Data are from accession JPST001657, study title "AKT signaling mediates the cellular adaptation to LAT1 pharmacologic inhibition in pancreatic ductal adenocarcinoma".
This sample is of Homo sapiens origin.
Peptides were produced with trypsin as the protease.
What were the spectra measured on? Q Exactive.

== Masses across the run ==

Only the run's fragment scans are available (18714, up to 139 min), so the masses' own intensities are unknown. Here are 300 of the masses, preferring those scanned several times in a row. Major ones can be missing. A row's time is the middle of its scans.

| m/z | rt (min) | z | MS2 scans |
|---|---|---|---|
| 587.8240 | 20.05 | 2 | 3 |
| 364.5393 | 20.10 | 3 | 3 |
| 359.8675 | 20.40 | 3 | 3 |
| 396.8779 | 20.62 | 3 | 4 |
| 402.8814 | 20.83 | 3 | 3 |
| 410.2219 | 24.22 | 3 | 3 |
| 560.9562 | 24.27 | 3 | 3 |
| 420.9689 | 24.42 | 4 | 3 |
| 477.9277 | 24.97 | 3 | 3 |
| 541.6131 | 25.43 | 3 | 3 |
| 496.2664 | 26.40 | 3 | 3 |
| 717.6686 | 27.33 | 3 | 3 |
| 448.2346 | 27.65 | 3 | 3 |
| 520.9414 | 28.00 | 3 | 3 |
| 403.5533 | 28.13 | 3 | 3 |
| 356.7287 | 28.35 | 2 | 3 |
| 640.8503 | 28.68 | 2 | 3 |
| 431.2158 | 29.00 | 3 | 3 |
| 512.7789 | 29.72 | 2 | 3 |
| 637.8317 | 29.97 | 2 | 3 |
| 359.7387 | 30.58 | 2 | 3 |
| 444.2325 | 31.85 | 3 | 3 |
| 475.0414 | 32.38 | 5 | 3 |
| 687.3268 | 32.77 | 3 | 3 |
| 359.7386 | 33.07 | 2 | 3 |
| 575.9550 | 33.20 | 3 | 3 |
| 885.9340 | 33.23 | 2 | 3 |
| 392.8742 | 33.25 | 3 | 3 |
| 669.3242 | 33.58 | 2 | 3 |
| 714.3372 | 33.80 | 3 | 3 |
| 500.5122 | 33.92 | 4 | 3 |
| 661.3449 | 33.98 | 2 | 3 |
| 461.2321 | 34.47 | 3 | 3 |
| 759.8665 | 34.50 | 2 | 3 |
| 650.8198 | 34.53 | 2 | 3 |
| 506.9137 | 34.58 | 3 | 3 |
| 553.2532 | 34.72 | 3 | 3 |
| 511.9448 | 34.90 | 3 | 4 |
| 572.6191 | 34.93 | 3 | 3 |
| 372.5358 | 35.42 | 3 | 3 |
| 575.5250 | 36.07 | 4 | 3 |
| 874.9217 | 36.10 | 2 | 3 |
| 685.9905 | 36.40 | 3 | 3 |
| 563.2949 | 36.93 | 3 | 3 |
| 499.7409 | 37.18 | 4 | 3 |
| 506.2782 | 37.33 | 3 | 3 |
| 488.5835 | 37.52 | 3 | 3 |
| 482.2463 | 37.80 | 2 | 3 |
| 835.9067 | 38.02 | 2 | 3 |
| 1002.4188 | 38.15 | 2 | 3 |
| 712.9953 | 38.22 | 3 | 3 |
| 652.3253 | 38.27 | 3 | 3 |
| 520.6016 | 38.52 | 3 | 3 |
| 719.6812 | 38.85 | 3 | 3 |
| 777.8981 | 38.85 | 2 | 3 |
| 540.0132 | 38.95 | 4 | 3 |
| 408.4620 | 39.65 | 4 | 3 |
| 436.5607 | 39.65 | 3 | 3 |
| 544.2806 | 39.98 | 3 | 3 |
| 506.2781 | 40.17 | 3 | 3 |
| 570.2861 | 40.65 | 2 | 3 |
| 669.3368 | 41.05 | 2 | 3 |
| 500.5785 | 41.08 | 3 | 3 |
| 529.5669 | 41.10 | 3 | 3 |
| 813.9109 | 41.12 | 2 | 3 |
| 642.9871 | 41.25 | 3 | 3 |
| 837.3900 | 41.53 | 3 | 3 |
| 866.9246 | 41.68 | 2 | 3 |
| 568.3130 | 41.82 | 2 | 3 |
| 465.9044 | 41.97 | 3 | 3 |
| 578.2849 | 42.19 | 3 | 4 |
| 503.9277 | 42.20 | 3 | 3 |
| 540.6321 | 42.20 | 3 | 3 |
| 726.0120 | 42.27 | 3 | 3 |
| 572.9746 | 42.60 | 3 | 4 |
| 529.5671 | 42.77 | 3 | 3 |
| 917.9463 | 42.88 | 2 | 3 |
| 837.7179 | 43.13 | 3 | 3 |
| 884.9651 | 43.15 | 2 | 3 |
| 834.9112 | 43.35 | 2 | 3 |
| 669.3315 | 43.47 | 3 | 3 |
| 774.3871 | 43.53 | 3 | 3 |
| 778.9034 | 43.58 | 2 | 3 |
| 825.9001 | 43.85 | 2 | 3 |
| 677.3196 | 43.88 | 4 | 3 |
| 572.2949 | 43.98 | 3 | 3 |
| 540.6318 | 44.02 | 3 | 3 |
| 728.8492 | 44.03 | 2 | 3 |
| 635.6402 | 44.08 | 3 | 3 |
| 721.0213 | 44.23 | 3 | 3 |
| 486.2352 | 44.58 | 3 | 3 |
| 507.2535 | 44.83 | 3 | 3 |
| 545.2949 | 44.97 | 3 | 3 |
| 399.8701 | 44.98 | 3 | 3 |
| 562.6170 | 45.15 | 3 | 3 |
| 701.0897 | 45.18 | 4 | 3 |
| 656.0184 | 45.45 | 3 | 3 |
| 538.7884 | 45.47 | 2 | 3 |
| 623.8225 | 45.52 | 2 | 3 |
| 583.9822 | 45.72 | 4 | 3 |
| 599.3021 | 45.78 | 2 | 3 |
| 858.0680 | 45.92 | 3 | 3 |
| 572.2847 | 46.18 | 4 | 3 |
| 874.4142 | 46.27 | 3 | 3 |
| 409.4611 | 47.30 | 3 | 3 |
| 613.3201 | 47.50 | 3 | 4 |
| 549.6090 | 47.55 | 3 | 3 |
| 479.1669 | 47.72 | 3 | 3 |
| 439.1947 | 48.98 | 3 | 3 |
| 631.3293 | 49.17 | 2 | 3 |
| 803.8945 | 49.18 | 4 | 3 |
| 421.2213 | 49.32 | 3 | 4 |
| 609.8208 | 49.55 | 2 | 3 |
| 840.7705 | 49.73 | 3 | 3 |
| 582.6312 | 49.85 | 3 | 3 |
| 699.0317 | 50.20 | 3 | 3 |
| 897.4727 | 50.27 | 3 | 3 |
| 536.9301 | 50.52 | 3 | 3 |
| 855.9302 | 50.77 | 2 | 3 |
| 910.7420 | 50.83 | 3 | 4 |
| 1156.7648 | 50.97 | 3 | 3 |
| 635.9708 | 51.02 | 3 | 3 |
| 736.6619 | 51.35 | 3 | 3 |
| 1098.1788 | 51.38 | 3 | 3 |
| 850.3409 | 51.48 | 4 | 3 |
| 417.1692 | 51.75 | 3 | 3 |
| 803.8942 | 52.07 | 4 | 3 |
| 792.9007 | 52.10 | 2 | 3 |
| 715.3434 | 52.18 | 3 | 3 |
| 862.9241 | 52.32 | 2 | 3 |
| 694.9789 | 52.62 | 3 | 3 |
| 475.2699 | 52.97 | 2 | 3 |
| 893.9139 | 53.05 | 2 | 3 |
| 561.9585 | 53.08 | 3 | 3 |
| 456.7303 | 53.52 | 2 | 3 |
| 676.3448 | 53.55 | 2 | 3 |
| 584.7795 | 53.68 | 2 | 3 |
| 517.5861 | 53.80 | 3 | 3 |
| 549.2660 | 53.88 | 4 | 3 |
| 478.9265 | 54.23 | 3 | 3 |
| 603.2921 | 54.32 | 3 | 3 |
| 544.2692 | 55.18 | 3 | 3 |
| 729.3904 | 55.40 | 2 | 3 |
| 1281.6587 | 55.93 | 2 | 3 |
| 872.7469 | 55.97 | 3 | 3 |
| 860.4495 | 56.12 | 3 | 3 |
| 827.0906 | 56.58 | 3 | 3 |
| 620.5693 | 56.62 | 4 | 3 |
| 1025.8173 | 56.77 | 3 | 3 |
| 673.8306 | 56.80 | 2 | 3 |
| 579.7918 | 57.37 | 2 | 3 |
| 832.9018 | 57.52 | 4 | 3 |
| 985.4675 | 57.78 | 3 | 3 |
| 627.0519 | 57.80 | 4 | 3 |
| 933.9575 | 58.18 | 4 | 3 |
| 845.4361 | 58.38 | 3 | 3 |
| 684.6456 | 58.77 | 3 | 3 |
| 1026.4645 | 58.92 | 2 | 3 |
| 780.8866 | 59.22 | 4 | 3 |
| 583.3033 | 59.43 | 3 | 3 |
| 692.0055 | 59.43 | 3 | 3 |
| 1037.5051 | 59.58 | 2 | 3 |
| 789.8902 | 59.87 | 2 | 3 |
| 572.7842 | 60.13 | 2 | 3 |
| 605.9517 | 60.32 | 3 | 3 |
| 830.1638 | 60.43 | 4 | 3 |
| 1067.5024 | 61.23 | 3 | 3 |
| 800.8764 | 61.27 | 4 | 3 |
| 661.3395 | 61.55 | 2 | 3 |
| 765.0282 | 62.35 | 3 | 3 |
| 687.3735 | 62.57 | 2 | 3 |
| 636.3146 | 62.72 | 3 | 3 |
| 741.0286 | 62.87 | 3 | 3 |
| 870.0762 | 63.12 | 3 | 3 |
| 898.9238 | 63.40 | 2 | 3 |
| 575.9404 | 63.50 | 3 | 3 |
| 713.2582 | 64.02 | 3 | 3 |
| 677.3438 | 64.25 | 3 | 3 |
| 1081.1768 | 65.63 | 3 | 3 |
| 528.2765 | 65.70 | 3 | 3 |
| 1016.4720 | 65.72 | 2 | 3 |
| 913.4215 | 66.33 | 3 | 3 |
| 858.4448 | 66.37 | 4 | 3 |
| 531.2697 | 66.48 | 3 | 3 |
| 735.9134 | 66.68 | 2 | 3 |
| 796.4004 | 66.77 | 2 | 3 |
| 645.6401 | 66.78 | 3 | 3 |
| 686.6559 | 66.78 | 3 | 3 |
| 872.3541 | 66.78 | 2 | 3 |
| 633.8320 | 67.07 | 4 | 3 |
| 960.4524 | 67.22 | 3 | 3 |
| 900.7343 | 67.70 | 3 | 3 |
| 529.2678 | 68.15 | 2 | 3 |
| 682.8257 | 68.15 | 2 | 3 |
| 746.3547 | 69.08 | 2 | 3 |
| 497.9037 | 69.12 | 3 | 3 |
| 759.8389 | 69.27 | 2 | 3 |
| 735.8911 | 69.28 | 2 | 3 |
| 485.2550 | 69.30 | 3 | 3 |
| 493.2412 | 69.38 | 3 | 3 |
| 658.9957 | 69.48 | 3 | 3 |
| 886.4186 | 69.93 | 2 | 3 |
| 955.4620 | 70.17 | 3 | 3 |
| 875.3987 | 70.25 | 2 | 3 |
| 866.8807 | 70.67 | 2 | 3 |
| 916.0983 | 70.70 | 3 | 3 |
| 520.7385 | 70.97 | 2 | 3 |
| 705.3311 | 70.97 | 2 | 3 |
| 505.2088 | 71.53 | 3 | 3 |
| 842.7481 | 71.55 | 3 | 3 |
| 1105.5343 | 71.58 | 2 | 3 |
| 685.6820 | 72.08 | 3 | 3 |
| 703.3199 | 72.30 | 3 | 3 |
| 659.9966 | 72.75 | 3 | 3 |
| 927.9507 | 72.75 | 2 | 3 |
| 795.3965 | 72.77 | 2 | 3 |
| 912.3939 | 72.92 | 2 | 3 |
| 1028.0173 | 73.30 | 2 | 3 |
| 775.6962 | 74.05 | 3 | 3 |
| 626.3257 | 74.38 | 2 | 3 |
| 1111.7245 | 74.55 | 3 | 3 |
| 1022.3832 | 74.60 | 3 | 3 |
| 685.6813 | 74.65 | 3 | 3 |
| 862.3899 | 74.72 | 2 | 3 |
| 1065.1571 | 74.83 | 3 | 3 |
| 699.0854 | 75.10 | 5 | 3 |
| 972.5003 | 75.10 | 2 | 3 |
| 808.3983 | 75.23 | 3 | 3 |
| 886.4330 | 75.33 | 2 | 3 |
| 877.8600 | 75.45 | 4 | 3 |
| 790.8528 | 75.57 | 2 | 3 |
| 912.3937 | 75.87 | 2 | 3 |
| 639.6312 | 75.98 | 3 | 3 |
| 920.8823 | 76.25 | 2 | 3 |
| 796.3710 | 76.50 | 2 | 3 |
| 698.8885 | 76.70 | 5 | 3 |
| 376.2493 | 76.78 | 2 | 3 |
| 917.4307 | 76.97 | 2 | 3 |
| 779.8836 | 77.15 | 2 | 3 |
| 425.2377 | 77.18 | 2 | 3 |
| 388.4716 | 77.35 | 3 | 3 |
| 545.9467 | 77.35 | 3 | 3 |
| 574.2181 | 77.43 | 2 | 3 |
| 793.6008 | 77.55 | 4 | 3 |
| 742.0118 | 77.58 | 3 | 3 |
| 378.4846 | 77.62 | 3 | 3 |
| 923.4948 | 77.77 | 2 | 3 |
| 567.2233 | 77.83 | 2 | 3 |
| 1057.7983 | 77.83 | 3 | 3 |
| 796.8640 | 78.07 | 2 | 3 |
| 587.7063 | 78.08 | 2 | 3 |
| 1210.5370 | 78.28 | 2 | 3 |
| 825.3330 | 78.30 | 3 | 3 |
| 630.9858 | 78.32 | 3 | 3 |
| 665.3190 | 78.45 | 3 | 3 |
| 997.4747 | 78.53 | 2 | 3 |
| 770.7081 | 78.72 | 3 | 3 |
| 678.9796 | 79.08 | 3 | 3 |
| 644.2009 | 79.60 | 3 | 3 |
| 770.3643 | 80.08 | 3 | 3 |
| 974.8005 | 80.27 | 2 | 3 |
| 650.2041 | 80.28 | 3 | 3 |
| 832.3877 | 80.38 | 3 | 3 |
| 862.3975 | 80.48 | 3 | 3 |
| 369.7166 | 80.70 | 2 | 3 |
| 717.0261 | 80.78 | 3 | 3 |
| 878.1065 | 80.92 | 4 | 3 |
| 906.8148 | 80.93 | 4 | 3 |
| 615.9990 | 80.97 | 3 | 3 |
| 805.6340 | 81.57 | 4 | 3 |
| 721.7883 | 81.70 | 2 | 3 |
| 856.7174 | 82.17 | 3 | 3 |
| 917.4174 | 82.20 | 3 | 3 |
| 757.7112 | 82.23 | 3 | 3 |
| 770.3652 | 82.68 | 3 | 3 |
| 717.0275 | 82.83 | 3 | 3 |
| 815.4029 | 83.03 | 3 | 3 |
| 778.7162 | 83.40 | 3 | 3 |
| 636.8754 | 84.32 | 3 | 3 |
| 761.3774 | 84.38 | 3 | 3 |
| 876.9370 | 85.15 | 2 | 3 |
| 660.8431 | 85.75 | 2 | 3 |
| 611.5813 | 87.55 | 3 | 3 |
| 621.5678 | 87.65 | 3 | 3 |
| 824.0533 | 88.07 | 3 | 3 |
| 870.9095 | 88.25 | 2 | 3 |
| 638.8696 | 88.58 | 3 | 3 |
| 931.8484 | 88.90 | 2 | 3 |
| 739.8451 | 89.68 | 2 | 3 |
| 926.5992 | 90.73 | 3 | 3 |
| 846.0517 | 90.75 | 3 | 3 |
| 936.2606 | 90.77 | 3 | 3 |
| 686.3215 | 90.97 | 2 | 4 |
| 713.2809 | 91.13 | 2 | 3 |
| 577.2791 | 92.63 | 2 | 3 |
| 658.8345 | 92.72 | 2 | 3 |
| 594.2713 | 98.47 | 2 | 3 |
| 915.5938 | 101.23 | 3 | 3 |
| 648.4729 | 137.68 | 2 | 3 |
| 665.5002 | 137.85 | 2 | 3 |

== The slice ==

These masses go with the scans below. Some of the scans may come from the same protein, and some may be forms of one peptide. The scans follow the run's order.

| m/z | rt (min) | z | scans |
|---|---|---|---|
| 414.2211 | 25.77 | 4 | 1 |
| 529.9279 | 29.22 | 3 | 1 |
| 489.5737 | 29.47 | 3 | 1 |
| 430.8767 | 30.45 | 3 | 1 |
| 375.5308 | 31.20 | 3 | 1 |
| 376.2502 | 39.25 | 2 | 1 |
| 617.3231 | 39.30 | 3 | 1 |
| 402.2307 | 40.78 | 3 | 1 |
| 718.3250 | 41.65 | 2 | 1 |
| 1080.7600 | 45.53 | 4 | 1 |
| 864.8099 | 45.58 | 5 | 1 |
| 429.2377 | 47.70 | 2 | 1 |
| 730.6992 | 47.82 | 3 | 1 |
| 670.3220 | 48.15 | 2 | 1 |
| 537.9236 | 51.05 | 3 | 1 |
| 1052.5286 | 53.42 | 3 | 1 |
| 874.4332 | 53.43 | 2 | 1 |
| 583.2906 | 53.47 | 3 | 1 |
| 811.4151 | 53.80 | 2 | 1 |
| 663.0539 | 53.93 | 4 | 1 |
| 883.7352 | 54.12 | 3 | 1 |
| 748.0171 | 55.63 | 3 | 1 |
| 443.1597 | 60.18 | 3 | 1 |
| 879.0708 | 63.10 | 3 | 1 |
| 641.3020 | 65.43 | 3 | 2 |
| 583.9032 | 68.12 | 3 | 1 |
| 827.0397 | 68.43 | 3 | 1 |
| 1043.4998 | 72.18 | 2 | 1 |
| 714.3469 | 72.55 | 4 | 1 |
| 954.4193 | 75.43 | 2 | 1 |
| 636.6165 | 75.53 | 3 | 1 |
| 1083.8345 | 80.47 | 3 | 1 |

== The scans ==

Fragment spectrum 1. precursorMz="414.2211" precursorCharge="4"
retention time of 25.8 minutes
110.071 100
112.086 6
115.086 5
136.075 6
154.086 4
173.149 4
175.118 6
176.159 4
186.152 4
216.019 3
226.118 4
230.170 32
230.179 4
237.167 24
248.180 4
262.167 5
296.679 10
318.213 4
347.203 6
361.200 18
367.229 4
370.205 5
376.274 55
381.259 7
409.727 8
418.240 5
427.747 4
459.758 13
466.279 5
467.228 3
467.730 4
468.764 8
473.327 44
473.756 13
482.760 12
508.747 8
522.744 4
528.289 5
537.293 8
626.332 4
Call: (+229.16)-HRS(+79.97)EPQHPK(+229.16)
Match confidence: confident, 99%
Lower-ranked matches: none
From: Pleckstrin homology domain-containing family A member 2 (PLEKHA2, Q9HB19)
Assigned peaks:
ion	m/z
y1	376.274
y2	473.327
y2^2	237.167
b1	367.229
b2^2	262.167
b6^2	522.744
b3-98^2	296.679
b4-98^2	361.200
b5-98^2	409.727
b6-98^2	473.756
internal PQ	226.118
immonium H	110.071
immonium R-17	112.086
whole tag	230.170

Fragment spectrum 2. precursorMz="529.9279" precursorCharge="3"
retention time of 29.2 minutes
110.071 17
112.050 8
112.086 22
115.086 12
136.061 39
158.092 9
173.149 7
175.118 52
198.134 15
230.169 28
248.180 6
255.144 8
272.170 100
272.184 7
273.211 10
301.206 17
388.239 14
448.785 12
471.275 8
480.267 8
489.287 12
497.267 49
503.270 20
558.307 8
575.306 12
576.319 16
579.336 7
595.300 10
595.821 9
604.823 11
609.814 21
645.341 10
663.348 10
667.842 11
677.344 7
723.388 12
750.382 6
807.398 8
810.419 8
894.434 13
Call: (+229.16)-ASTSSSGSVRS(+79.97)PR
Match confidence: confident, 99%
Lower-ranked matches: none
From: Protein ELFN1 (ELFN1, P0C7U0)
Assigned peaks:
ion	m/z
y1	175.118
y2	272.170
b1	301.206
b2	388.239
b3	489.287
b4	576.319
b5	663.348
b6	750.382
b7	807.398
b8	894.434
b10^2	575.306
y1-17	158.092
y2-17	255.144
y12-98^2	595.300
b3-18	471.275
b4-18	558.307
b5-18	645.341
b11-98^2	609.814
a1	273.211
precursor-98^3	497.267
immonium R-17	112.086
whole tag	230.169

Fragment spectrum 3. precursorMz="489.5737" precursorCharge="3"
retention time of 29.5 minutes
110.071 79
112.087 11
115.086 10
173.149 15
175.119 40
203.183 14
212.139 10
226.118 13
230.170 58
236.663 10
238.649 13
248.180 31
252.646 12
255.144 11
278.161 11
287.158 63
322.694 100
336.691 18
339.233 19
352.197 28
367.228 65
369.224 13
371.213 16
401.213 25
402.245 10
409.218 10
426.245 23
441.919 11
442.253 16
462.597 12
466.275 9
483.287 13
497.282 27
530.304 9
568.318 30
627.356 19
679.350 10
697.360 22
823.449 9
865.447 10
Call: (+229.16)-HHS(+79.97)VEAAGPPR
Match confidence: confident, 99%
Lower-ranked matches: none
From: Protein ELFN1 (ELFN1, P0C7U0)
Assigned peaks:
ion	m/z
y1	175.119
y3	369.224
y4	426.245
y5	497.282
y6	568.318
y7	697.360
b1	367.228
b2^2	252.646
y2-17	255.144
y3-17	352.197
y4-17	409.218
y7-18	679.350
y9-98	865.447
b3-98^2	287.158
b4-98^2	336.691
b5-98^2	401.213
a1	339.233
internal AGP	226.118
immonium H	110.071
immonium R-17	112.087
whole tag	230.170

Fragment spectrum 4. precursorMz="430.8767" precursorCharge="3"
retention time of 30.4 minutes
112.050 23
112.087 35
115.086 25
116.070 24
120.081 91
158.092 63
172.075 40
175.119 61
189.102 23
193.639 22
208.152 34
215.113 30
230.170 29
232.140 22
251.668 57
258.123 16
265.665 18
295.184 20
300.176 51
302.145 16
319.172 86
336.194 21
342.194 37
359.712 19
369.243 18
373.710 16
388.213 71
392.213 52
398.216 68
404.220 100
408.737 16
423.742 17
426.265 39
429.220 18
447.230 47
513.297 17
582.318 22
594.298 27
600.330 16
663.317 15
Call: (+229.16)-RGSS(+79.97)FQSGR
Match confidence: confident, 99%
Lower-ranked matches: none
From: Exocyst complex component 2 (EXOC2, Q96KP1)
Assigned peaks:
ion	m/z
y1	175.119
y2	232.140
y3	319.172
y4	447.230
y5	594.298
b1^2	193.639
b3^2	265.665
y1-17	158.092
y2-17	215.113
y3-17	302.145
y4-18	429.220
y6-98	663.317
b2-17	426.265
b3-17	513.297
b4-98^2	300.176
b5-98^2	373.710
precursor-98^3	398.216
immonium R-17	112.087
immonium F	120.081
whole tag	230.170

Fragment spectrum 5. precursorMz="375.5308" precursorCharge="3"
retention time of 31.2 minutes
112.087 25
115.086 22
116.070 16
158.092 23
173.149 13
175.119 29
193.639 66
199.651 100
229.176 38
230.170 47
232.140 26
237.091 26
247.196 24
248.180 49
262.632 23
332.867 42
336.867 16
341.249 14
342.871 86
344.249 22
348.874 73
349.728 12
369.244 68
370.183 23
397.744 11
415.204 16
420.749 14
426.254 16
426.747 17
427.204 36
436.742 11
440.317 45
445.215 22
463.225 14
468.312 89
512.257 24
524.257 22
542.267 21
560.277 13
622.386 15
Call: (+229.16)-RVPGSS(+79.97)GR
Match confidence: likely, 80%
Lower-ranked matches: (+229.16)-RVPGS(+79.97)SGR, unlikely, 15%
Positional isomers that this scan does not fully resolve.
From: Serine/threonine-protein kinase OSR1 (OXSR1, O95747)
Assigned peaks (first sequence):
ion	m/z
y1	175.119
y2	232.140
b1^2	193.639
y1-17	158.092
y5-98	445.215
y6-98	542.267
b2-17	468.312
b4-17	622.386
b7-98^2	426.747
precursor-98^3	342.871
immonium R-17	112.087
whole tag	230.170

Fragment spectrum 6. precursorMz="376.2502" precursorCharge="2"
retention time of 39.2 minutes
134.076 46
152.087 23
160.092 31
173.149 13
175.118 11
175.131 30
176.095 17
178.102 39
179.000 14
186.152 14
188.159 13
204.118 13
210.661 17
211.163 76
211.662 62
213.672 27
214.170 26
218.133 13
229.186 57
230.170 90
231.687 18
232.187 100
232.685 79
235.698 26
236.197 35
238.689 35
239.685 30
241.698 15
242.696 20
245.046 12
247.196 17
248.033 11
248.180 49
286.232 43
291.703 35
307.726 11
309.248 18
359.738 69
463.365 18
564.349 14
Call: no peptide assigned

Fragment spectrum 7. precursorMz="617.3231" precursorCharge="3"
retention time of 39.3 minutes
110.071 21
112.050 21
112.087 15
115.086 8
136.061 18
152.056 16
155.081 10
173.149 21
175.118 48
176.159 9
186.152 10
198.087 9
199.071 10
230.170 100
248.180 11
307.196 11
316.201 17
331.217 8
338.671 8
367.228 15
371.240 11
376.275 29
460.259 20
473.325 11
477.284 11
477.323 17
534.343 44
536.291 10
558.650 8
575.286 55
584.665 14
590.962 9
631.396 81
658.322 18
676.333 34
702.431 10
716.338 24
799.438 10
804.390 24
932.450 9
Call: (+229.16)-GQEGDAAPK(+229.16)S(+79.97)PVR
Match confidence: probable, 90%
Lower-ranked matches: none
From: Periaxin (PRX, Q9BXM0)
Assigned peaks:
ion	m/z
y1	175.118
y3	371.240
b5	716.338
precursor-98^3	584.665
immonium R-17	112.087
whole tag	230.170

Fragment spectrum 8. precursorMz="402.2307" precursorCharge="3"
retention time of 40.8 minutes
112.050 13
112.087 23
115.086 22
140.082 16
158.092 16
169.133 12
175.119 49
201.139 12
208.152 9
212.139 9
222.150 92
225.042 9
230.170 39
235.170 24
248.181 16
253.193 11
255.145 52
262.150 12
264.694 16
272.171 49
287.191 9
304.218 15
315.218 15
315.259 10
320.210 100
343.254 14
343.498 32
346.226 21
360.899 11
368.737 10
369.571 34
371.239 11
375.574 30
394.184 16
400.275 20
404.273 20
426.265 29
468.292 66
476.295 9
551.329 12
Call: (+229.16)-GRIT(+79.97)PVPR
Match confidence: confident, 99%
Lower-ranked matches: none
From: KAT8 regulatory NSL complex subunit 2 (KANSL2, Q9H9L4)
Assigned peaks:
ion	m/z
y1	175.119
y2	272.171
y3	371.239
y4	468.292
b1	287.191
b2^2	222.150
y1-17	158.092
y2-17	255.145
y5-98	551.329
b2-17	426.265
b4-98^2	320.210
b5-98^2	368.737
precursor-98^3	369.571
immonium R-17	112.087
whole tag	230.170

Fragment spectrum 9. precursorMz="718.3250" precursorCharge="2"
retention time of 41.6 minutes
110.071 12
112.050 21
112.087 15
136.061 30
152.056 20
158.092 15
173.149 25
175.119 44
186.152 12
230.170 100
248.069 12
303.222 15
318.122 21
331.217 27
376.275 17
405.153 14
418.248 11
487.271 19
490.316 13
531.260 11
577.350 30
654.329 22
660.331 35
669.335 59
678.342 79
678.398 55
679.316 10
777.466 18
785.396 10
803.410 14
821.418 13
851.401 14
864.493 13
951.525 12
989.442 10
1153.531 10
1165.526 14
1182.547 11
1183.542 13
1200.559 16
Call: (+229.16)-TSS(+79.97)ATSGLSC(+57.02)R
Match confidence: probable, 95%
Lower-ranked matches: none
From: Cilia- and flagella-associated protein 97 (CFAP97, Q9P2B7)
Assigned peaks:
ion	m/z
y1	175.119
y6	679.316
y8	851.401
b1	331.217
b2	418.248
y1-17	158.092
y2-17	318.122
y3-17	405.153
b3-98	487.271
b7-98	803.410
a1	303.222
precursor-98^2	669.335
immonium R-17	112.087
whole tag	230.170

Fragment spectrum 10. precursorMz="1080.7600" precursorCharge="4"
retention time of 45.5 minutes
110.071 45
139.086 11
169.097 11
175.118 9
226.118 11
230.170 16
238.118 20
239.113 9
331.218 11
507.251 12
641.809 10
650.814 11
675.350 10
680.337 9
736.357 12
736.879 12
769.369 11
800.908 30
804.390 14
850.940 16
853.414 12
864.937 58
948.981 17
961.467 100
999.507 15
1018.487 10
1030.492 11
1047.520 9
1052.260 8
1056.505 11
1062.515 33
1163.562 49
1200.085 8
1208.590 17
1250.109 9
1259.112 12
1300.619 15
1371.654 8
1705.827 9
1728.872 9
Call: (+229.16)-TQSEESRPQSLQQPATSTTETPAS(+79.97)PAHTTPQTQSTSGR
Match confidence: confident, 98%
Lower-ranked matches: none
From: Cyclic AMP-dependent transcription factor ATF-2 (ATF2, P15336)
Assigned peaks:
ion	m/z
y1	175.118
y5	507.251
y7	736.357
y9	961.467
y10	1062.515
y11	1163.562
y12	1300.619
y12^2	650.814
y13	1371.654
b1	331.218
b4	675.350
b5	804.390
b7	1047.520
b10^2	680.337
b11^2	736.879
b12^2	800.908
b13	1728.872
b13^2	864.937
b15^2	948.981
b16^2	999.507
b20^2	1208.590
b21^2	1259.112
y12-18^2	641.809
y15-98^2	769.369
y17-98	1705.827
y17-98^2	853.414
b7-17	1030.492
b20-17^2	1200.085
b21-18^2	1250.109
internal PA	169.097
internal PQ	226.118
internal HT	239.113
immonium H	110.071
whole tag	230.170

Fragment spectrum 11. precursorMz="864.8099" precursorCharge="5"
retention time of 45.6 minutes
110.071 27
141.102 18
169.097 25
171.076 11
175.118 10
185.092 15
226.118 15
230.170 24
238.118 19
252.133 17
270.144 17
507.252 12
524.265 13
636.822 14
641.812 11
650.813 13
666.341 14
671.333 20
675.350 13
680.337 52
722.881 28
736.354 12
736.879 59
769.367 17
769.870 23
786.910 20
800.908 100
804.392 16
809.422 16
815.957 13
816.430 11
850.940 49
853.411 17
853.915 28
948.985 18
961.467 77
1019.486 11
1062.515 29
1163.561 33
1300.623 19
Same neutral mass as scan 10, in a different charge state and at about the same time. Recurring here: that scan's y1, y5, y7, y9, y10, y11, y12 and y12^2.
Call: (+229.16)-TQSEESRPQSLQQPATSTTETPAS(+79.97)PAHTTPQTQSTSGR
Match confidence: likely, 75%
Lower-ranked matches: (+229.16)-TQSEESRPQSLQQPATSTTET(+79.97)PASPAHTTPQTQSTSGR, unlikely, 5%
Positional isomers that this scan does not fully resolve.
From: Cyclic AMP-dependent transcription factor ATF-2 (ATF2, P15336), if the peptide is right
Assigned peaks (first sequence):
ion	m/z
y1	175.118
y5	507.252
y7	736.354
y9	961.467
y10	1062.515
y11	1163.561
y12	1300.623
y12^2	650.813
b4	675.350
b5	804.392
b7^2	524.265
b9^2	636.822
b10^2	680.337
b11^2	736.879
b12^2	800.908
b15^2	948.985
y12-18^2	641.812
y15-98^2	769.367
y17-98^2	853.411
b10-18^2	671.333
internal PA-28	141.102
internal PA	169.097
internal PQ	226.118
internal PAT-18	252.133
internal PAT	270.144
immonium H	110.071
whole tag	230.170
y15-98^2+i	769.870
y17-98^2+i	853.915

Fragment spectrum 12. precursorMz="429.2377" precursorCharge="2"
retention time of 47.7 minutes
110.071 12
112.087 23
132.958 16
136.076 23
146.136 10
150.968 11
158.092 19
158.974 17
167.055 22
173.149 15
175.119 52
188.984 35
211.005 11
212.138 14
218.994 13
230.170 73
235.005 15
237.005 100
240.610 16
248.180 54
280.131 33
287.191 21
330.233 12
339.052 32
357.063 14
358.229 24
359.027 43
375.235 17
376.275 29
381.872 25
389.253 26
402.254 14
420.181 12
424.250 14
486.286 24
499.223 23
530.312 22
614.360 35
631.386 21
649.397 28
Call: no confident match

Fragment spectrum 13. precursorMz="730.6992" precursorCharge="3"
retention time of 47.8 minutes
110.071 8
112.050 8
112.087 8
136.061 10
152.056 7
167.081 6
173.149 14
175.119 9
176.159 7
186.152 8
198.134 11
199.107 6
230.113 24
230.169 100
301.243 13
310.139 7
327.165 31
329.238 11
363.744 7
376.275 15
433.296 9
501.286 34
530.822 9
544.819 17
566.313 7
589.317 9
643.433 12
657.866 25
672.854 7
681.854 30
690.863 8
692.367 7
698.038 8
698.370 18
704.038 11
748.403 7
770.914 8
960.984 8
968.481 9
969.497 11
Call: (+229.16)-VGDTEK(+229.16)PEPERS(+79.97)PPN
Match confidence: confident, 99%
Lower-ranked matches: none
From: Splicing factor C9orf78 (C9orf78, Q9NZ63)
Assigned peaks:
ion	m/z
y2	230.113
y3	327.165
b1	329.238
b3	501.286
b6^2	544.819
b8^2	657.866
b10^2	770.914
y3-17	310.139
a1	301.243
precursor-98^3	698.038
immonium R-17	112.087
whole tag	230.169
precursor-98^3+i	698.370

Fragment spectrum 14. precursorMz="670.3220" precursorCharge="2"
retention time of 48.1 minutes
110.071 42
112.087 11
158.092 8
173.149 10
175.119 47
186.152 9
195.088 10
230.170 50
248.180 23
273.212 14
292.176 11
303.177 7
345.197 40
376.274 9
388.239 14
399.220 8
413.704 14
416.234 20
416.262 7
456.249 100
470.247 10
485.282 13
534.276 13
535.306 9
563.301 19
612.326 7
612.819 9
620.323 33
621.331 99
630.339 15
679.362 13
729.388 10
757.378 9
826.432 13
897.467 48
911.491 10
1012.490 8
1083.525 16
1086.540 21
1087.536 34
Call: (+229.16)-DAFGHS(+79.97)LQR
Match confidence: confident, 99%
Lower-ranked matches: none
From: Protein ELFN1 (ELFN1, P0C7U0)
Assigned peaks:
ion	m/z
y1	175.119
y2	303.177
y3	416.262
b1	345.197
b2	416.234
b3	563.301
b4	620.323
b5	757.378
y1-17	158.092
y4-98	485.282
y6-98	679.362
y7-98	826.432
y8-98	897.467
b6-98^2	413.704
b7-98^2	470.247
b8-98^2	534.276
a2	388.239
a3	535.306
a5	729.388
precursor-98^2	621.331
internal GH	195.088
immonium H	110.071
immonium R-17	112.087
whole tag	230.170

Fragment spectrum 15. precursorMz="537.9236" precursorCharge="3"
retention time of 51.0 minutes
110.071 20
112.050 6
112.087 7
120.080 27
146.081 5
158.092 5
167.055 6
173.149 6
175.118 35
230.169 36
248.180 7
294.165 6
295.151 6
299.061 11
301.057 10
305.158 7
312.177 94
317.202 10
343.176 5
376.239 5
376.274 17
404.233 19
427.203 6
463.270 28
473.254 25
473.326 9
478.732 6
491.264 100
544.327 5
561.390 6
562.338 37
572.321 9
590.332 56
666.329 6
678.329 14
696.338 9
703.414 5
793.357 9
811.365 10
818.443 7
Call: (+229.16)-SSSVLDSS(+79.97)LDHR
Match confidence: likely, 70%
Lower-ranked matches: (+229.16)-SSSVLDS(+79.97)SLDHR, unlikely, 30%
Positional isomers that this scan does not fully resolve.
From: Cilia- and flagella-associated protein 97 (CFAP97, Q9P2B7)
Assigned peaks (first sequence):
ion	m/z
y1	175.118
y2	312.177
y3	427.203
b1	317.202
b2	404.233
b3	491.264
b4	590.332
b5	703.414
b6	818.443
y1-17	158.092
y2-18	294.165
y2-17	295.151
y5-98^2	305.158
y6-98	696.338
y7-98	811.365
b3-18	473.254
b4-18	572.321
a2	376.239
a3	463.270
a4	562.338
immonium H	110.071
immonium R-17	112.087
whole tag	230.169

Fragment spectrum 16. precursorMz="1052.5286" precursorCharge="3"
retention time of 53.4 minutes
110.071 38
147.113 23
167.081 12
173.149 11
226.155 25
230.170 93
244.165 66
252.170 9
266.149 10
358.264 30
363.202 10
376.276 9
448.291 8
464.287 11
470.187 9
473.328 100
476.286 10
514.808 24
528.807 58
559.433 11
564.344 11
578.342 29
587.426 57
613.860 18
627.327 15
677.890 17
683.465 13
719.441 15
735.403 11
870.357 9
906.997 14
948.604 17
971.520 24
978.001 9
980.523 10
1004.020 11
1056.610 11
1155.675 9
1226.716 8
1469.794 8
Call: (+229.16)-GGPT(+79.97)PRN(+0.98)GNK(+229.16)S(+79.97)DQAHPPIHPTK(+229.16) isolated at M+1
Match confidence: unlikely, 20%
Lower-ranked matches: (+229.16)-GGPT(+79.97)PRNGNK(+229.16)S(+79.97)DQAHPPIHPTK(+229.16) isolated at M+2, unlikely, 5%
The extra dalton could be deamidation or an isotope peak.
From: DNA topoisomerase 3-alpha (TOP3A, Q13472), if the peptide is right
Assigned peaks (first sequence):
ion	m/z
y1	376.276
y8	1155.675
y8^2	578.342
y9	1226.716
y9^2	613.860
y10^2	677.890
y11	1469.794
y11^2	735.403
y1-18	358.264
immonium H	110.071
whole tag	230.170

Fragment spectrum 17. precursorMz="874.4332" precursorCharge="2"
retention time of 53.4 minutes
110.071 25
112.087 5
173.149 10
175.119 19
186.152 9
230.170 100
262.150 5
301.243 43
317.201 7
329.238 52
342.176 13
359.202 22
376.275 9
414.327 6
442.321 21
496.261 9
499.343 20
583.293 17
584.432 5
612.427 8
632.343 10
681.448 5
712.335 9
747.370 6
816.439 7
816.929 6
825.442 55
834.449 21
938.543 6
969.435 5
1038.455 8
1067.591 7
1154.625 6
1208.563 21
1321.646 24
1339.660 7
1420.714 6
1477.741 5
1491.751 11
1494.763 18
Call: (+229.16)-VIGIS(+79.97)QEESHPSR
Match confidence: confident, 99%
Lower-ranked matches: none
From: Zinc finger protein 40 (HIVEP1, P15822)
Assigned peaks:
ion	m/z
y1	175.119
y2	262.150
y3	359.202
y4	496.261
y5	583.293
y6	712.335
y8	969.435
b1	329.238
b2	442.321
b3	499.343
b4	612.427
y3-17	342.176
y9-98	1038.455
y11-98	1208.563
y12-98	1321.646
b5-98	681.448
b7-98	938.543
b8-98	1067.591
b9-98	1154.625
a1	301.243
a2	414.327
a4	584.432
precursor-98^2	825.442
immonium H	110.071
immonium R-17	112.087
whole tag	230.170

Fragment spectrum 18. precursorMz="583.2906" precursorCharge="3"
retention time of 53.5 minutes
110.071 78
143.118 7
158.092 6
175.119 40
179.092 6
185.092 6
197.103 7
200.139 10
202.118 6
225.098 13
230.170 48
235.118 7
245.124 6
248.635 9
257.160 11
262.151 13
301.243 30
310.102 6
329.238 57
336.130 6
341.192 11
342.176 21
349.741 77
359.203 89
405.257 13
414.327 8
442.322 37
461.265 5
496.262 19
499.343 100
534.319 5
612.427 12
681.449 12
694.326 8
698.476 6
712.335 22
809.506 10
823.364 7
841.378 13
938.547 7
Same neutral mass as scan 17, at another charge and at about the same time. Shared peaks include that scan's b2, b3, b4, y1, y2, y3, y4 and y6.
Call: (+229.16)-VIGIS(+79.97)QEESHPSR
Match confidence: confident, 99%
Lower-ranked matches: none
From: Zinc finger protein 40 (HIVEP1, P15822)
Assigned peaks:
ion	m/z
y1	175.119
y2	262.151
y3	359.203
y4	496.262
y4^2	248.635
y6	712.335
y7	841.378
b1	329.238
b2	442.322
b3	499.343
b4	612.427
y1-17	158.092
y2-17	245.124
y3-18	341.192
y3-17	342.176
y6-18	694.326
y7-18	823.364
b5-98	681.449
b6-98	809.506
b7-98	938.547
a1	301.243
a2	414.327
internal PS	185.092
internal SH-28	197.103
internal SH	225.098
internal HP	235.118
immonium H	110.071
whole tag	230.170

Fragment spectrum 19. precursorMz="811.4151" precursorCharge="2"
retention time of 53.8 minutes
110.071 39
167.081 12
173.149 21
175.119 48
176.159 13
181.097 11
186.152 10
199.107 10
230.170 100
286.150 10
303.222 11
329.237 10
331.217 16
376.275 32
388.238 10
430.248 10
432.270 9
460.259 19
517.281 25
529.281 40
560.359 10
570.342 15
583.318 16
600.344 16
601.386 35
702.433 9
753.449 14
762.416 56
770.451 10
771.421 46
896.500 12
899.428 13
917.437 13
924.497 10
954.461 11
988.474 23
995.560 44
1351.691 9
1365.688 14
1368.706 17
Call: (+229.16)-TES(+79.97)PQGLPTVQR
Match confidence: confident, 99%
Lower-ranked matches: none
From: Zinc finger protein 40 (HIVEP1, P15822)
Assigned peaks:
ion	m/z
y1	175.119
y5	600.344
y7	770.451
y9	995.560
b1	331.217
b2	460.259
y2-17	286.150
y5-17	583.318
b3-98	529.281
b7-98	924.497
a1	303.222
precursor-98^2	762.416
whole tag	230.170

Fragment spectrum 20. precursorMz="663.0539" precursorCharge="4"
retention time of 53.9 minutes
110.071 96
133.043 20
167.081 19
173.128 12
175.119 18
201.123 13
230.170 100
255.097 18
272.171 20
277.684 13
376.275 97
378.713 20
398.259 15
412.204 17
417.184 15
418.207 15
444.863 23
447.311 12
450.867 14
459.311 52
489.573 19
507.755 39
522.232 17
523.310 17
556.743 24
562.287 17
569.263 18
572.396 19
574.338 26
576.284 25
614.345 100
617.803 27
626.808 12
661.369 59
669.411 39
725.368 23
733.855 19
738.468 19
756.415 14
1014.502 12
Call: (+229.16)-RVS(+79.97)SDEEHTVDSC(+57.02)ISDM(+15.99)K(+229.16)
Match confidence: probable, 90%
Lower-ranked matches: (+229.16)-RVSS(+79.97)DEEHTVDSC(+57.02)ISDM(+15.99)K(+229.16), unlikely, 10%
Positional isomers that this scan does not fully resolve.
From: Ubiquitin carboxyl-terminal hydrolase 34 (USP34, Q70CQ2)
Assigned peaks (first sequence):
ion	m/z
y1	376.275
y2	523.310
y4	725.368
b7^2	556.743
b8^3	417.184
b9^3	450.867
b11^3	522.232
y2-64	459.311
y3-64	574.338
y4-64	661.369
b3-98^2	277.684
b5-98	756.415
b5-98^2	378.713
b7-98	1014.502
b7-98^2	507.755
b8-98^2	576.284
b9-98^2	626.808
b11-98^2	733.855
immonium H	110.071
immonium C(cam)	133.043
whole tag	230.170

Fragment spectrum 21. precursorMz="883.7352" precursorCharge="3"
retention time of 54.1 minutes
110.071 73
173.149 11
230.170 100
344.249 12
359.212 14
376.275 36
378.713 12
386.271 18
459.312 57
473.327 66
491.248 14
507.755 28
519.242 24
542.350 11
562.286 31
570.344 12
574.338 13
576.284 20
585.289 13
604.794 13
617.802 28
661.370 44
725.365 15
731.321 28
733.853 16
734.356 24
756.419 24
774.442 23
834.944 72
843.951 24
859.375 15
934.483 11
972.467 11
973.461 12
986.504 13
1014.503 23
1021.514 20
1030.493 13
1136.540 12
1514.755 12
Call: (+229.16)-RVSS(+79.97)DEEHTVDSC(+57.02)ISDM(+15.99)K(+229.16)
Match confidence: possible, 45%
Lower-ranked matches: (+229.16)-RVS(+79.97)SDEEHTVDSC(+57.02)ISDM(+15.99)K(+229.16), possible, 45%
Positional isomers that this scan does not fully resolve.
From: Ubiquitin carboxyl-terminal hydrolase 34 (USP34, Q70CQ2)
Assigned peaks (first sequence):
ion	m/z
y1	376.275
y4	725.365
b1	386.271
y2-64	459.312
y3-64	574.338
y4-64	661.370
y6-64	934.483
y7-64	1021.514
y8-64	1136.540
b5-98	756.419
b5-98^2	378.713
b7-98	1014.503
b7-98^2	507.755
b8-98^2	576.284
b11-98^2	733.853
immonium H	110.071
whole tag	230.170
b11-98^2+i	734.356

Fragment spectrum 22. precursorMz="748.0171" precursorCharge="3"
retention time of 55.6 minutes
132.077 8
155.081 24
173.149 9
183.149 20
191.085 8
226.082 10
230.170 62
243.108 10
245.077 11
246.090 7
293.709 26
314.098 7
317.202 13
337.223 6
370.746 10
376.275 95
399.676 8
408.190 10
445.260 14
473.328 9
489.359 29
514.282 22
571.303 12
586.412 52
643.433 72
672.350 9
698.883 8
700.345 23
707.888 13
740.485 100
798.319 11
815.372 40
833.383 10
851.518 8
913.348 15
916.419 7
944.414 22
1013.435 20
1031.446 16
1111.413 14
Call: (+229.16)-SQS(+79.97)GEDESMNQPGPIK(+229.16)
Match confidence: confident, 99%
Lower-ranked matches: none
From: Peroxisomal ATPase PEX1 (PEX1, O43933)
Assigned peaks:
ion	m/z
y1	376.275
y2	489.359
y3	586.412
y3^2	293.709
y4	643.433
y5	740.485
y5^2	370.746
b1	317.202
b2	445.260
b5	798.319
b6	913.348
y6-17	851.518
b3-98	514.282
b4-98	571.303
b5-98	700.345
b6-98	815.372
b7-98	944.414
b8-98	1031.446
b8-18	1111.413
internal PG	155.081
internal NQ	243.108
internal ED	245.077
internal MN	246.090
whole tag	230.170

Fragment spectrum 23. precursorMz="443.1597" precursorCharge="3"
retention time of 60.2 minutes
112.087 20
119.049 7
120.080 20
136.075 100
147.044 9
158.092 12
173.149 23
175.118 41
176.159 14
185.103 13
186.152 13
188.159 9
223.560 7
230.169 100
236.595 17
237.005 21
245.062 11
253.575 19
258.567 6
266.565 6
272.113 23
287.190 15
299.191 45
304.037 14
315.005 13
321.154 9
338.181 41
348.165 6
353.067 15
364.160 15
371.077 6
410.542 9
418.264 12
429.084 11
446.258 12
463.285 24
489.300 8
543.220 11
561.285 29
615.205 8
Call: no peptide assigned

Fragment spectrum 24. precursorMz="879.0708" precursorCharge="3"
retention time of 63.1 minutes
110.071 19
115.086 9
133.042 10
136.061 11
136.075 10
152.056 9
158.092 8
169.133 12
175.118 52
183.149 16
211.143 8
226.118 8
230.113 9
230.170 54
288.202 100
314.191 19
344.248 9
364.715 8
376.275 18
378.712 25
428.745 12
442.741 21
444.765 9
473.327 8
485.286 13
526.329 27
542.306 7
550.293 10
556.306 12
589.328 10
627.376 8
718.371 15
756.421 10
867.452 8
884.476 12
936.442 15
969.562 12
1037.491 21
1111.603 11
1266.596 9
Call: (+229.16)-RTAS(+79.97)EQINC(+57.02)TQTSMEVSDLR
Match confidence: likely, 80%
Lower-ranked matches: (+229.16)-RT(+79.97)ASEQINC(+57.02)TQTSMEVSDLR, unlikely, 15%
Positional isomers that this scan does not fully resolve.
From: Zinc finger protein 40 (HIVEP1, P15822)
Assigned peaks (first sequence):
ion	m/z
y1	175.118
y2	288.202
y5	589.328
y6	718.371
y8	936.442
y9	1037.491
y11	1266.596
y1-17	158.092
b4-98	627.376
b4-98^2	314.191
b5-98	756.421
b5-98^2	378.712
b6-98	884.476
b6-98^2	442.741
b8-98	1111.603
b8-98^2	556.306
internal TQ	230.113
immonium C(cam)	133.042
whole tag	230.170

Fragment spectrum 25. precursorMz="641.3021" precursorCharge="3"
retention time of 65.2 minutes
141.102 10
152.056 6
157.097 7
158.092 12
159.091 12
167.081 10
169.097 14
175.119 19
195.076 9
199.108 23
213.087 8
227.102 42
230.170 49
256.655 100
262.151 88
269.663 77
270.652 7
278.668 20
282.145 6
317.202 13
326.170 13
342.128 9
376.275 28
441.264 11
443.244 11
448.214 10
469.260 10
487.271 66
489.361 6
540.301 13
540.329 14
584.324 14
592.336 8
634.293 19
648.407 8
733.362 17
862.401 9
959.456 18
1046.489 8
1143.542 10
Call: (+229.16)-STS(+79.97)PPPSPEVWADSR
Match confidence: likely, 80%
Lower-ranked matches: (+229.16)-ST(+79.97)SPPPSPEVWADSR, unlikely, 15%
Positional isomers that this scan does not fully resolve.
From: Dematin (DMTN, Q08495)
Assigned peaks (first sequence):
ion	m/z
y1	175.119
y2	262.151
y4	448.214
y5	634.293
y6	733.362
y7	862.401
y8	959.456
y9	1046.489
y10	1143.542
b1	317.202
y1-17	158.092
b3-98	487.271
b4-98	584.324
internal PPS	282.145
internal PEV	326.170
immonium W	159.091
whole tag	230.170

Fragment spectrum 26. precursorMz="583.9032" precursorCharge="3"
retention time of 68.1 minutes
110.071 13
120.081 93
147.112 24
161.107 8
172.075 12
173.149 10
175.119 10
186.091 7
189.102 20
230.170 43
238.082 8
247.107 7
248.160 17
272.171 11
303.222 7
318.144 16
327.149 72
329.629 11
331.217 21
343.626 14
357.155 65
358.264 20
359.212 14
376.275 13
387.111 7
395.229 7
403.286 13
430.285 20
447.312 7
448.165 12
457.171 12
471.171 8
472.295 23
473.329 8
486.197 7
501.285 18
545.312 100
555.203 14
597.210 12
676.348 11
Call: no confident match

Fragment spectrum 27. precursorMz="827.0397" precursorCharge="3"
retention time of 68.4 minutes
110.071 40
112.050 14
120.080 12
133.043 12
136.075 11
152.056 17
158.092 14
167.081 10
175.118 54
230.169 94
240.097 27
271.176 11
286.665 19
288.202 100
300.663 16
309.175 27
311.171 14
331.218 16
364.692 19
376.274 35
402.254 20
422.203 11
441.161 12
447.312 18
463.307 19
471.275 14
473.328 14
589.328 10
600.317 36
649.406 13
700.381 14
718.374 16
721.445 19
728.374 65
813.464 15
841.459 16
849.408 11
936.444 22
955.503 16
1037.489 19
Call: (+229.16)-TAS(+79.97)EQINC(+57.02)TQTSMEVSDLR
Match confidence: confident, 99%
Lower-ranked matches: none
From: Zinc finger protein 40 (HIVEP1, P15822)
Assigned peaks:
ion	m/z
y1	175.118
y2	288.202
y5	589.328
y6	718.374
y7	849.408
y8	936.444
y9	1037.489
b1	331.218
b2	402.254
y1-17	158.092
y2-17	271.176
b3-98	471.275
b4-98	600.317
b5-98	728.374
b6-98	841.459
b7-98	955.503
immonium C(cam)	133.043
whole tag	230.169

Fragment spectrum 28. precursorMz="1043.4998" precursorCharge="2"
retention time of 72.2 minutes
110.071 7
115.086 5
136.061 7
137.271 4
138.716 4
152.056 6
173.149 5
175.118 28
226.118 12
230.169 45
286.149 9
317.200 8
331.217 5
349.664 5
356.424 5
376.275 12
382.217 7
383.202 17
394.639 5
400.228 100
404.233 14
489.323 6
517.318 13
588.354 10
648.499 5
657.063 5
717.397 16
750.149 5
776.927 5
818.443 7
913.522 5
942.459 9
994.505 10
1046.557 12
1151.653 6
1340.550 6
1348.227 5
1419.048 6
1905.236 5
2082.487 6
Call: (+229.16)-SSLAETLDS(+79.97)TGSLDPQR
Match confidence: possible, 50%
Lower-ranked matches: (+229.16)-SSLAETLDST(+79.97)GSLDPQR, unlikely, 25%; (+229.16)-SSLAETLDSTGS(+79.97)LDPQR, unlikely, 25%
Positional isomers that this scan does not fully resolve.
From: Solute carrier family 23 member 2 (SLC23A2, Q9UGH3)
Assigned peaks (first sequence):
ion	m/z
y1	175.118
y3	400.228
b1	317.200
b2	404.233
b3	517.318
b4	588.354
b5	717.397
b6	818.443
b8	1046.557
y2-17	286.149
y3-18	382.217
y3-17	383.202
y9-98	942.459
b7-18	913.522
a3	489.323
precursor-98^2	994.505
internal PQ	226.118
whole tag	230.169

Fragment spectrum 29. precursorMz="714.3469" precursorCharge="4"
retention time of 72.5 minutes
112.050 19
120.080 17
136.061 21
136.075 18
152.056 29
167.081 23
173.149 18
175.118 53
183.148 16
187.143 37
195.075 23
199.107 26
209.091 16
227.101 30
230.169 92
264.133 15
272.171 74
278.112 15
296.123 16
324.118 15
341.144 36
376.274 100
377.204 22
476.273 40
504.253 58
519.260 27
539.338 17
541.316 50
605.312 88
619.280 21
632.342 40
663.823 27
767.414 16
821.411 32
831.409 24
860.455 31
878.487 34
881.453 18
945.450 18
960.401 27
Call: (+229.16)-DSSIIDPGTEQDLPS(+79.97)PENSSVK(+229.16) isolated at M+1
Match confidence: unlikely, 15%
Lower-ranked matches: (+229.16)-DSSIIDPGTEQDLPSPENSS(+79.97)VK(+229.16) isolated at M+1, unlikely, 10%; (+229.16)-DSSIIDPGTEQDLPSPENS(+79.97)SVK(+229.16) isolated at M+1, unlikely, 10%
Positional isomers that this scan does not fully resolve.
From: Ubiquitin carboxyl-terminal hydrolase 34 (USP34, Q70CQ2), if the peptide is right
Assigned peaks (first sequence):
ion	m/z
y1	376.274
b3	519.260
b4	632.342
b6	860.455
whole tag	230.169

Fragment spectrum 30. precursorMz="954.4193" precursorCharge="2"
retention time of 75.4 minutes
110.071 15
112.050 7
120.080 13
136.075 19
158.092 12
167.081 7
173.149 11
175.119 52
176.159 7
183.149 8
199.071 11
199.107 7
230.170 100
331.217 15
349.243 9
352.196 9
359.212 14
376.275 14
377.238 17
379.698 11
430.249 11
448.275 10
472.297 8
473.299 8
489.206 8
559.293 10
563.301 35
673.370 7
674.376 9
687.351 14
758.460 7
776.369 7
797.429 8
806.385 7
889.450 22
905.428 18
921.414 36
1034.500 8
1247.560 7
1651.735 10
Call: (+229.16)-FADQDDIGNVS(+79.97)FDR
Match confidence: confident, 99%
Lower-ranked matches: none
From: Serine/threonine-protein phosphatase 6 regulatory subunit 3 (PPP6R3, Q5H9R7)
Assigned peaks:
ion	m/z
y1	175.119
b1	377.238
b2	448.275
b3	563.301
b5	806.385
b6	921.414
b7	1034.500
y1-17	158.092
y7-98	776.369
y8-98	889.450
y11-98	1247.560
a1	349.243
precursor-98^2	905.428
immonium F	120.080
whole tag	230.170

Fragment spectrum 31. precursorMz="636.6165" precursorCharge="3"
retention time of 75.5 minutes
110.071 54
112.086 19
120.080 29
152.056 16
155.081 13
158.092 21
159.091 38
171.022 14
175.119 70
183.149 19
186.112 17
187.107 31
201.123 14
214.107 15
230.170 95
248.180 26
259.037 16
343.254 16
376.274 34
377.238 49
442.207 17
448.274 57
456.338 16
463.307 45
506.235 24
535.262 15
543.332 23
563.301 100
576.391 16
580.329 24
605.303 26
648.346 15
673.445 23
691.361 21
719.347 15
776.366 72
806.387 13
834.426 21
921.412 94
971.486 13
The same neutral mass as scan 30, at another charge and at about the same time. Recurring here: scan 30's b1, b2, b3, b5, b6 and y1.
Call: (+229.16)-FADQDDIGNVS(+79.97)FDR
Match confidence: confident, 99%
Lower-ranked matches: none
From: Serine/threonine-protein phosphatase 6 regulatory subunit 3 (PPP6R3, Q5H9R7)
Assigned peaks:
ion	m/z
y1	175.119
b1	377.238
b2	448.274
b3	563.301
b4	691.361
b5	806.387
b6	921.412
y1-17	158.092
y4-98	506.235
y5-98	605.303
y6-98	719.347
y7-98	776.366
immonium R-17	112.086
immonium F	120.080
whole tag	230.170

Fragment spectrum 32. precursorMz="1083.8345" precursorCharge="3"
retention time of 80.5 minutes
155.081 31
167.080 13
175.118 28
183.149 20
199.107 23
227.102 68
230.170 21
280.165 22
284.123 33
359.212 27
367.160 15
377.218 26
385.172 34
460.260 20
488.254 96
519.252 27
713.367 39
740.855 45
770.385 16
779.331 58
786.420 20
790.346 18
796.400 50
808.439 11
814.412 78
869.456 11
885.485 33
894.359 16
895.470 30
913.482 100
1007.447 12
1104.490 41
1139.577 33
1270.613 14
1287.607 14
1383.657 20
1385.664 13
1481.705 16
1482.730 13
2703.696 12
Call: (+229.16)-EEPQTVPEM(+15.99)PGETPPLS(+79.97)PIDMESQER isolated at M+1
Match confidence: likely, 80%
Lower-ranked matches: (+229.16)-EEPQTVPEMP(+15.99)GETPPLS(+79.97)PIDMESQER isolated at M+1, unlikely, 15%
Positional isomers that this scan does not fully resolve.
From: Transcription factor Jun (JUN, P05412)
Assigned peaks (first sequence):
ion	m/z
y1	175.118
y4	519.252
y6	779.331
y7	894.359
y8	1007.447
y9	1104.490
b1	359.212
b2	488.254
b4	713.367
b5	814.412
b6	913.482
b8	1139.577
b10	1383.657
y13-98^2	740.855
b5-18	796.400
b6-18	895.470
a2	460.260
a5	786.420
a6	885.485
internal PG	155.081
internal TP	199.107
internal EP	227.102
internal PGE	284.123
internal PGET	385.172
whole tag	230.170

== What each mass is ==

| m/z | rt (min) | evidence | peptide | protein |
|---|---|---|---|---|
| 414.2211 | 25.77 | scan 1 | (+229.16)-HRS(+79.97)EPQHPK(+229.16) | PLEKHA2 |
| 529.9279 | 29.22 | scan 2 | (+229.16)-ASTSSSGSVRS(+79.97)PR | ELFN1 |
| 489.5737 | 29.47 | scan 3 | (+229.16)-HHS(+79.97)VEAAGPPR | ELFN1 |
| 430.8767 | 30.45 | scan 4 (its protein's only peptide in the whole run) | (+229.16)-RGSS(+79.97)FQSGR | EXOC2 (rests on one peptide) |
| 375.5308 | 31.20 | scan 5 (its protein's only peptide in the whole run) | (+229.16)-RVPGSS(+79.97)GR (site uncertain) | OXSR1 (rests on one peptide) |
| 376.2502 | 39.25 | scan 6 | unassigned | - |
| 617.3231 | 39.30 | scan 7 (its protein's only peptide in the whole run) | (+229.16)-GQEGDAAPK(+229.16)S(+79.97)PVR | PRX (rests on one peptide) |
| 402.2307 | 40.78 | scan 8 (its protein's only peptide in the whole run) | (+229.16)-GRIT(+79.97)PVPR | KANSL2 (rests on one peptide) |
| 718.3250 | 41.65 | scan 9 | (+229.16)-TSS(+79.97)ATSGLSC(+57.02)R | CFAP97 |
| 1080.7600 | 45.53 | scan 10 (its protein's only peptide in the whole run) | (+229.16)-TQSEESRPQSLQQPATSTTETPAS(+79.97)PAHTTPQTQSTSGR | ATF2 (rests on one peptide) |
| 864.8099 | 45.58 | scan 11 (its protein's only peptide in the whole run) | (+229.16)-TQSEESRPQSLQQPATSTTETPAS(+79.97)PAHTTPQTQSTSGR (uncertain) | ATF2, if the peptide is right (rests on one peptide) |
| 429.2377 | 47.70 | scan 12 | unassigned | - |
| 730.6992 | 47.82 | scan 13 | (+229.16)-VGDTEK(+229.16)PEPERS(+79.97)PPN | C9orf78 |
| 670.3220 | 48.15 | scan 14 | (+229.16)-DAFGHS(+79.97)LQR | ELFN1 |
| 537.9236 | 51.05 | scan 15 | (+229.16)-SSSVLDSS(+79.97)LDHR (site uncertain) | CFAP97 |
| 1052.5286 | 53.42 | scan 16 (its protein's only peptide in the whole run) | (+229.16)-GGPT(+79.97)PRN(+0.98)GNK(+229.16)S(+79.97)DQAHPPIHPTK(+229.16) isolated at M+1 (only a guess) | TOP3A, if the peptide is right (rests on one peptide) |
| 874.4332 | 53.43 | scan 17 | (+229.16)-VIGIS(+79.97)QEESHPSR | HIVEP1 |
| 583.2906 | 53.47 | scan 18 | (+229.16)-VIGIS(+79.97)QEESHPSR | HIVEP1 |
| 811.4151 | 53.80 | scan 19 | (+229.16)-TES(+79.97)PQGLPTVQR | HIVEP1 |
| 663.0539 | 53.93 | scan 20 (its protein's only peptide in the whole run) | (+229.16)-RVS(+79.97)SDEEHTVDSC(+57.02)ISDM(+15.99)K(+229.16) (site uncertain) | USP34 (rests on one peptide) |
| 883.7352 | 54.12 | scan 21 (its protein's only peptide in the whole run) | (+229.16)-RVSS(+79.97)DEEHTVDSC(+57.02)ISDM(+15.99)K(+229.16) (site uncertain) | USP34 (rests on one peptide) |
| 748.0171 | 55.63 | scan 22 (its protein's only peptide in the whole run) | (+229.16)-SQS(+79.97)GEDESMNQPGPIK(+229.16) | PEX1 (rests on one peptide) |
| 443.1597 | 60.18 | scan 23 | unassigned | - |
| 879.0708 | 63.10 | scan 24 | (+229.16)-RTAS(+79.97)EQINC(+57.02)TQTSMEVSDLR (site uncertain) | HIVEP1 |
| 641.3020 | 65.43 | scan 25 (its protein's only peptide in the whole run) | (+229.16)-STS(+79.97)PPPSPEVWADSR (site uncertain) | DMTN (rests on one peptide) |
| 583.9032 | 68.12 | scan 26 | unassigned | - |
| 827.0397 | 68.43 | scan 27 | (+229.16)-TAS(+79.97)EQINC(+57.02)TQTSMEVSDLR | HIVEP1 |
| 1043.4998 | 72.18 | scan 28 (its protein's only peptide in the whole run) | (+229.16)-SSLAETLDS(+79.97)TGSLDPQR (site uncertain) | SLC23A2 (rests on one peptide) |
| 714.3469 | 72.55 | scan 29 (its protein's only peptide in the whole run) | (+229.16)-DSSIIDPGTEQDLPS(+79.97)PENSSVK(+229.16) isolated at M+1 (only a guess) | USP34, if the peptide is right (rests on one peptide) |
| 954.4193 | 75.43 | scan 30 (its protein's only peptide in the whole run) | (+229.16)-FADQDDIGNVS(+79.97)FDR | PPP6R3 (rests on one peptide) |
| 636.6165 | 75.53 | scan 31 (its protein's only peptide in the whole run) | (+229.16)-FADQDDIGNVS(+79.97)FDR | PPP6R3 (rests on one peptide) |
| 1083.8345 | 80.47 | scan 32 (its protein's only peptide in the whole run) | (+229.16)-EEPQTVPEM(+15.99)PGETPPLS(+79.97)PIDMESQER isolated at M+1 (site uncertain) | JUN (rests on one peptide) |

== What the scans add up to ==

- Scans 2, 3 and 14: 3 peptides of Protein ELFN1 (ELFN1, P0C7U0). These scans cover residues 618-650 of its 828 residues.
- Scans 9 and 15: 2 peptides of Cilia- and flagella-associated protein 97 (CFAP97, Q9P2B7). These scans cover residues 323-334 and 495-505 of its 532 residues.
- Scans 17, 18, 19, 24 and 27: 4 peptides of Zinc finger protein 40 (HIVEP1, P15822). These scans cover residues 1176-1188, 1365-1384 and 2597-2608 of its 2718 residues.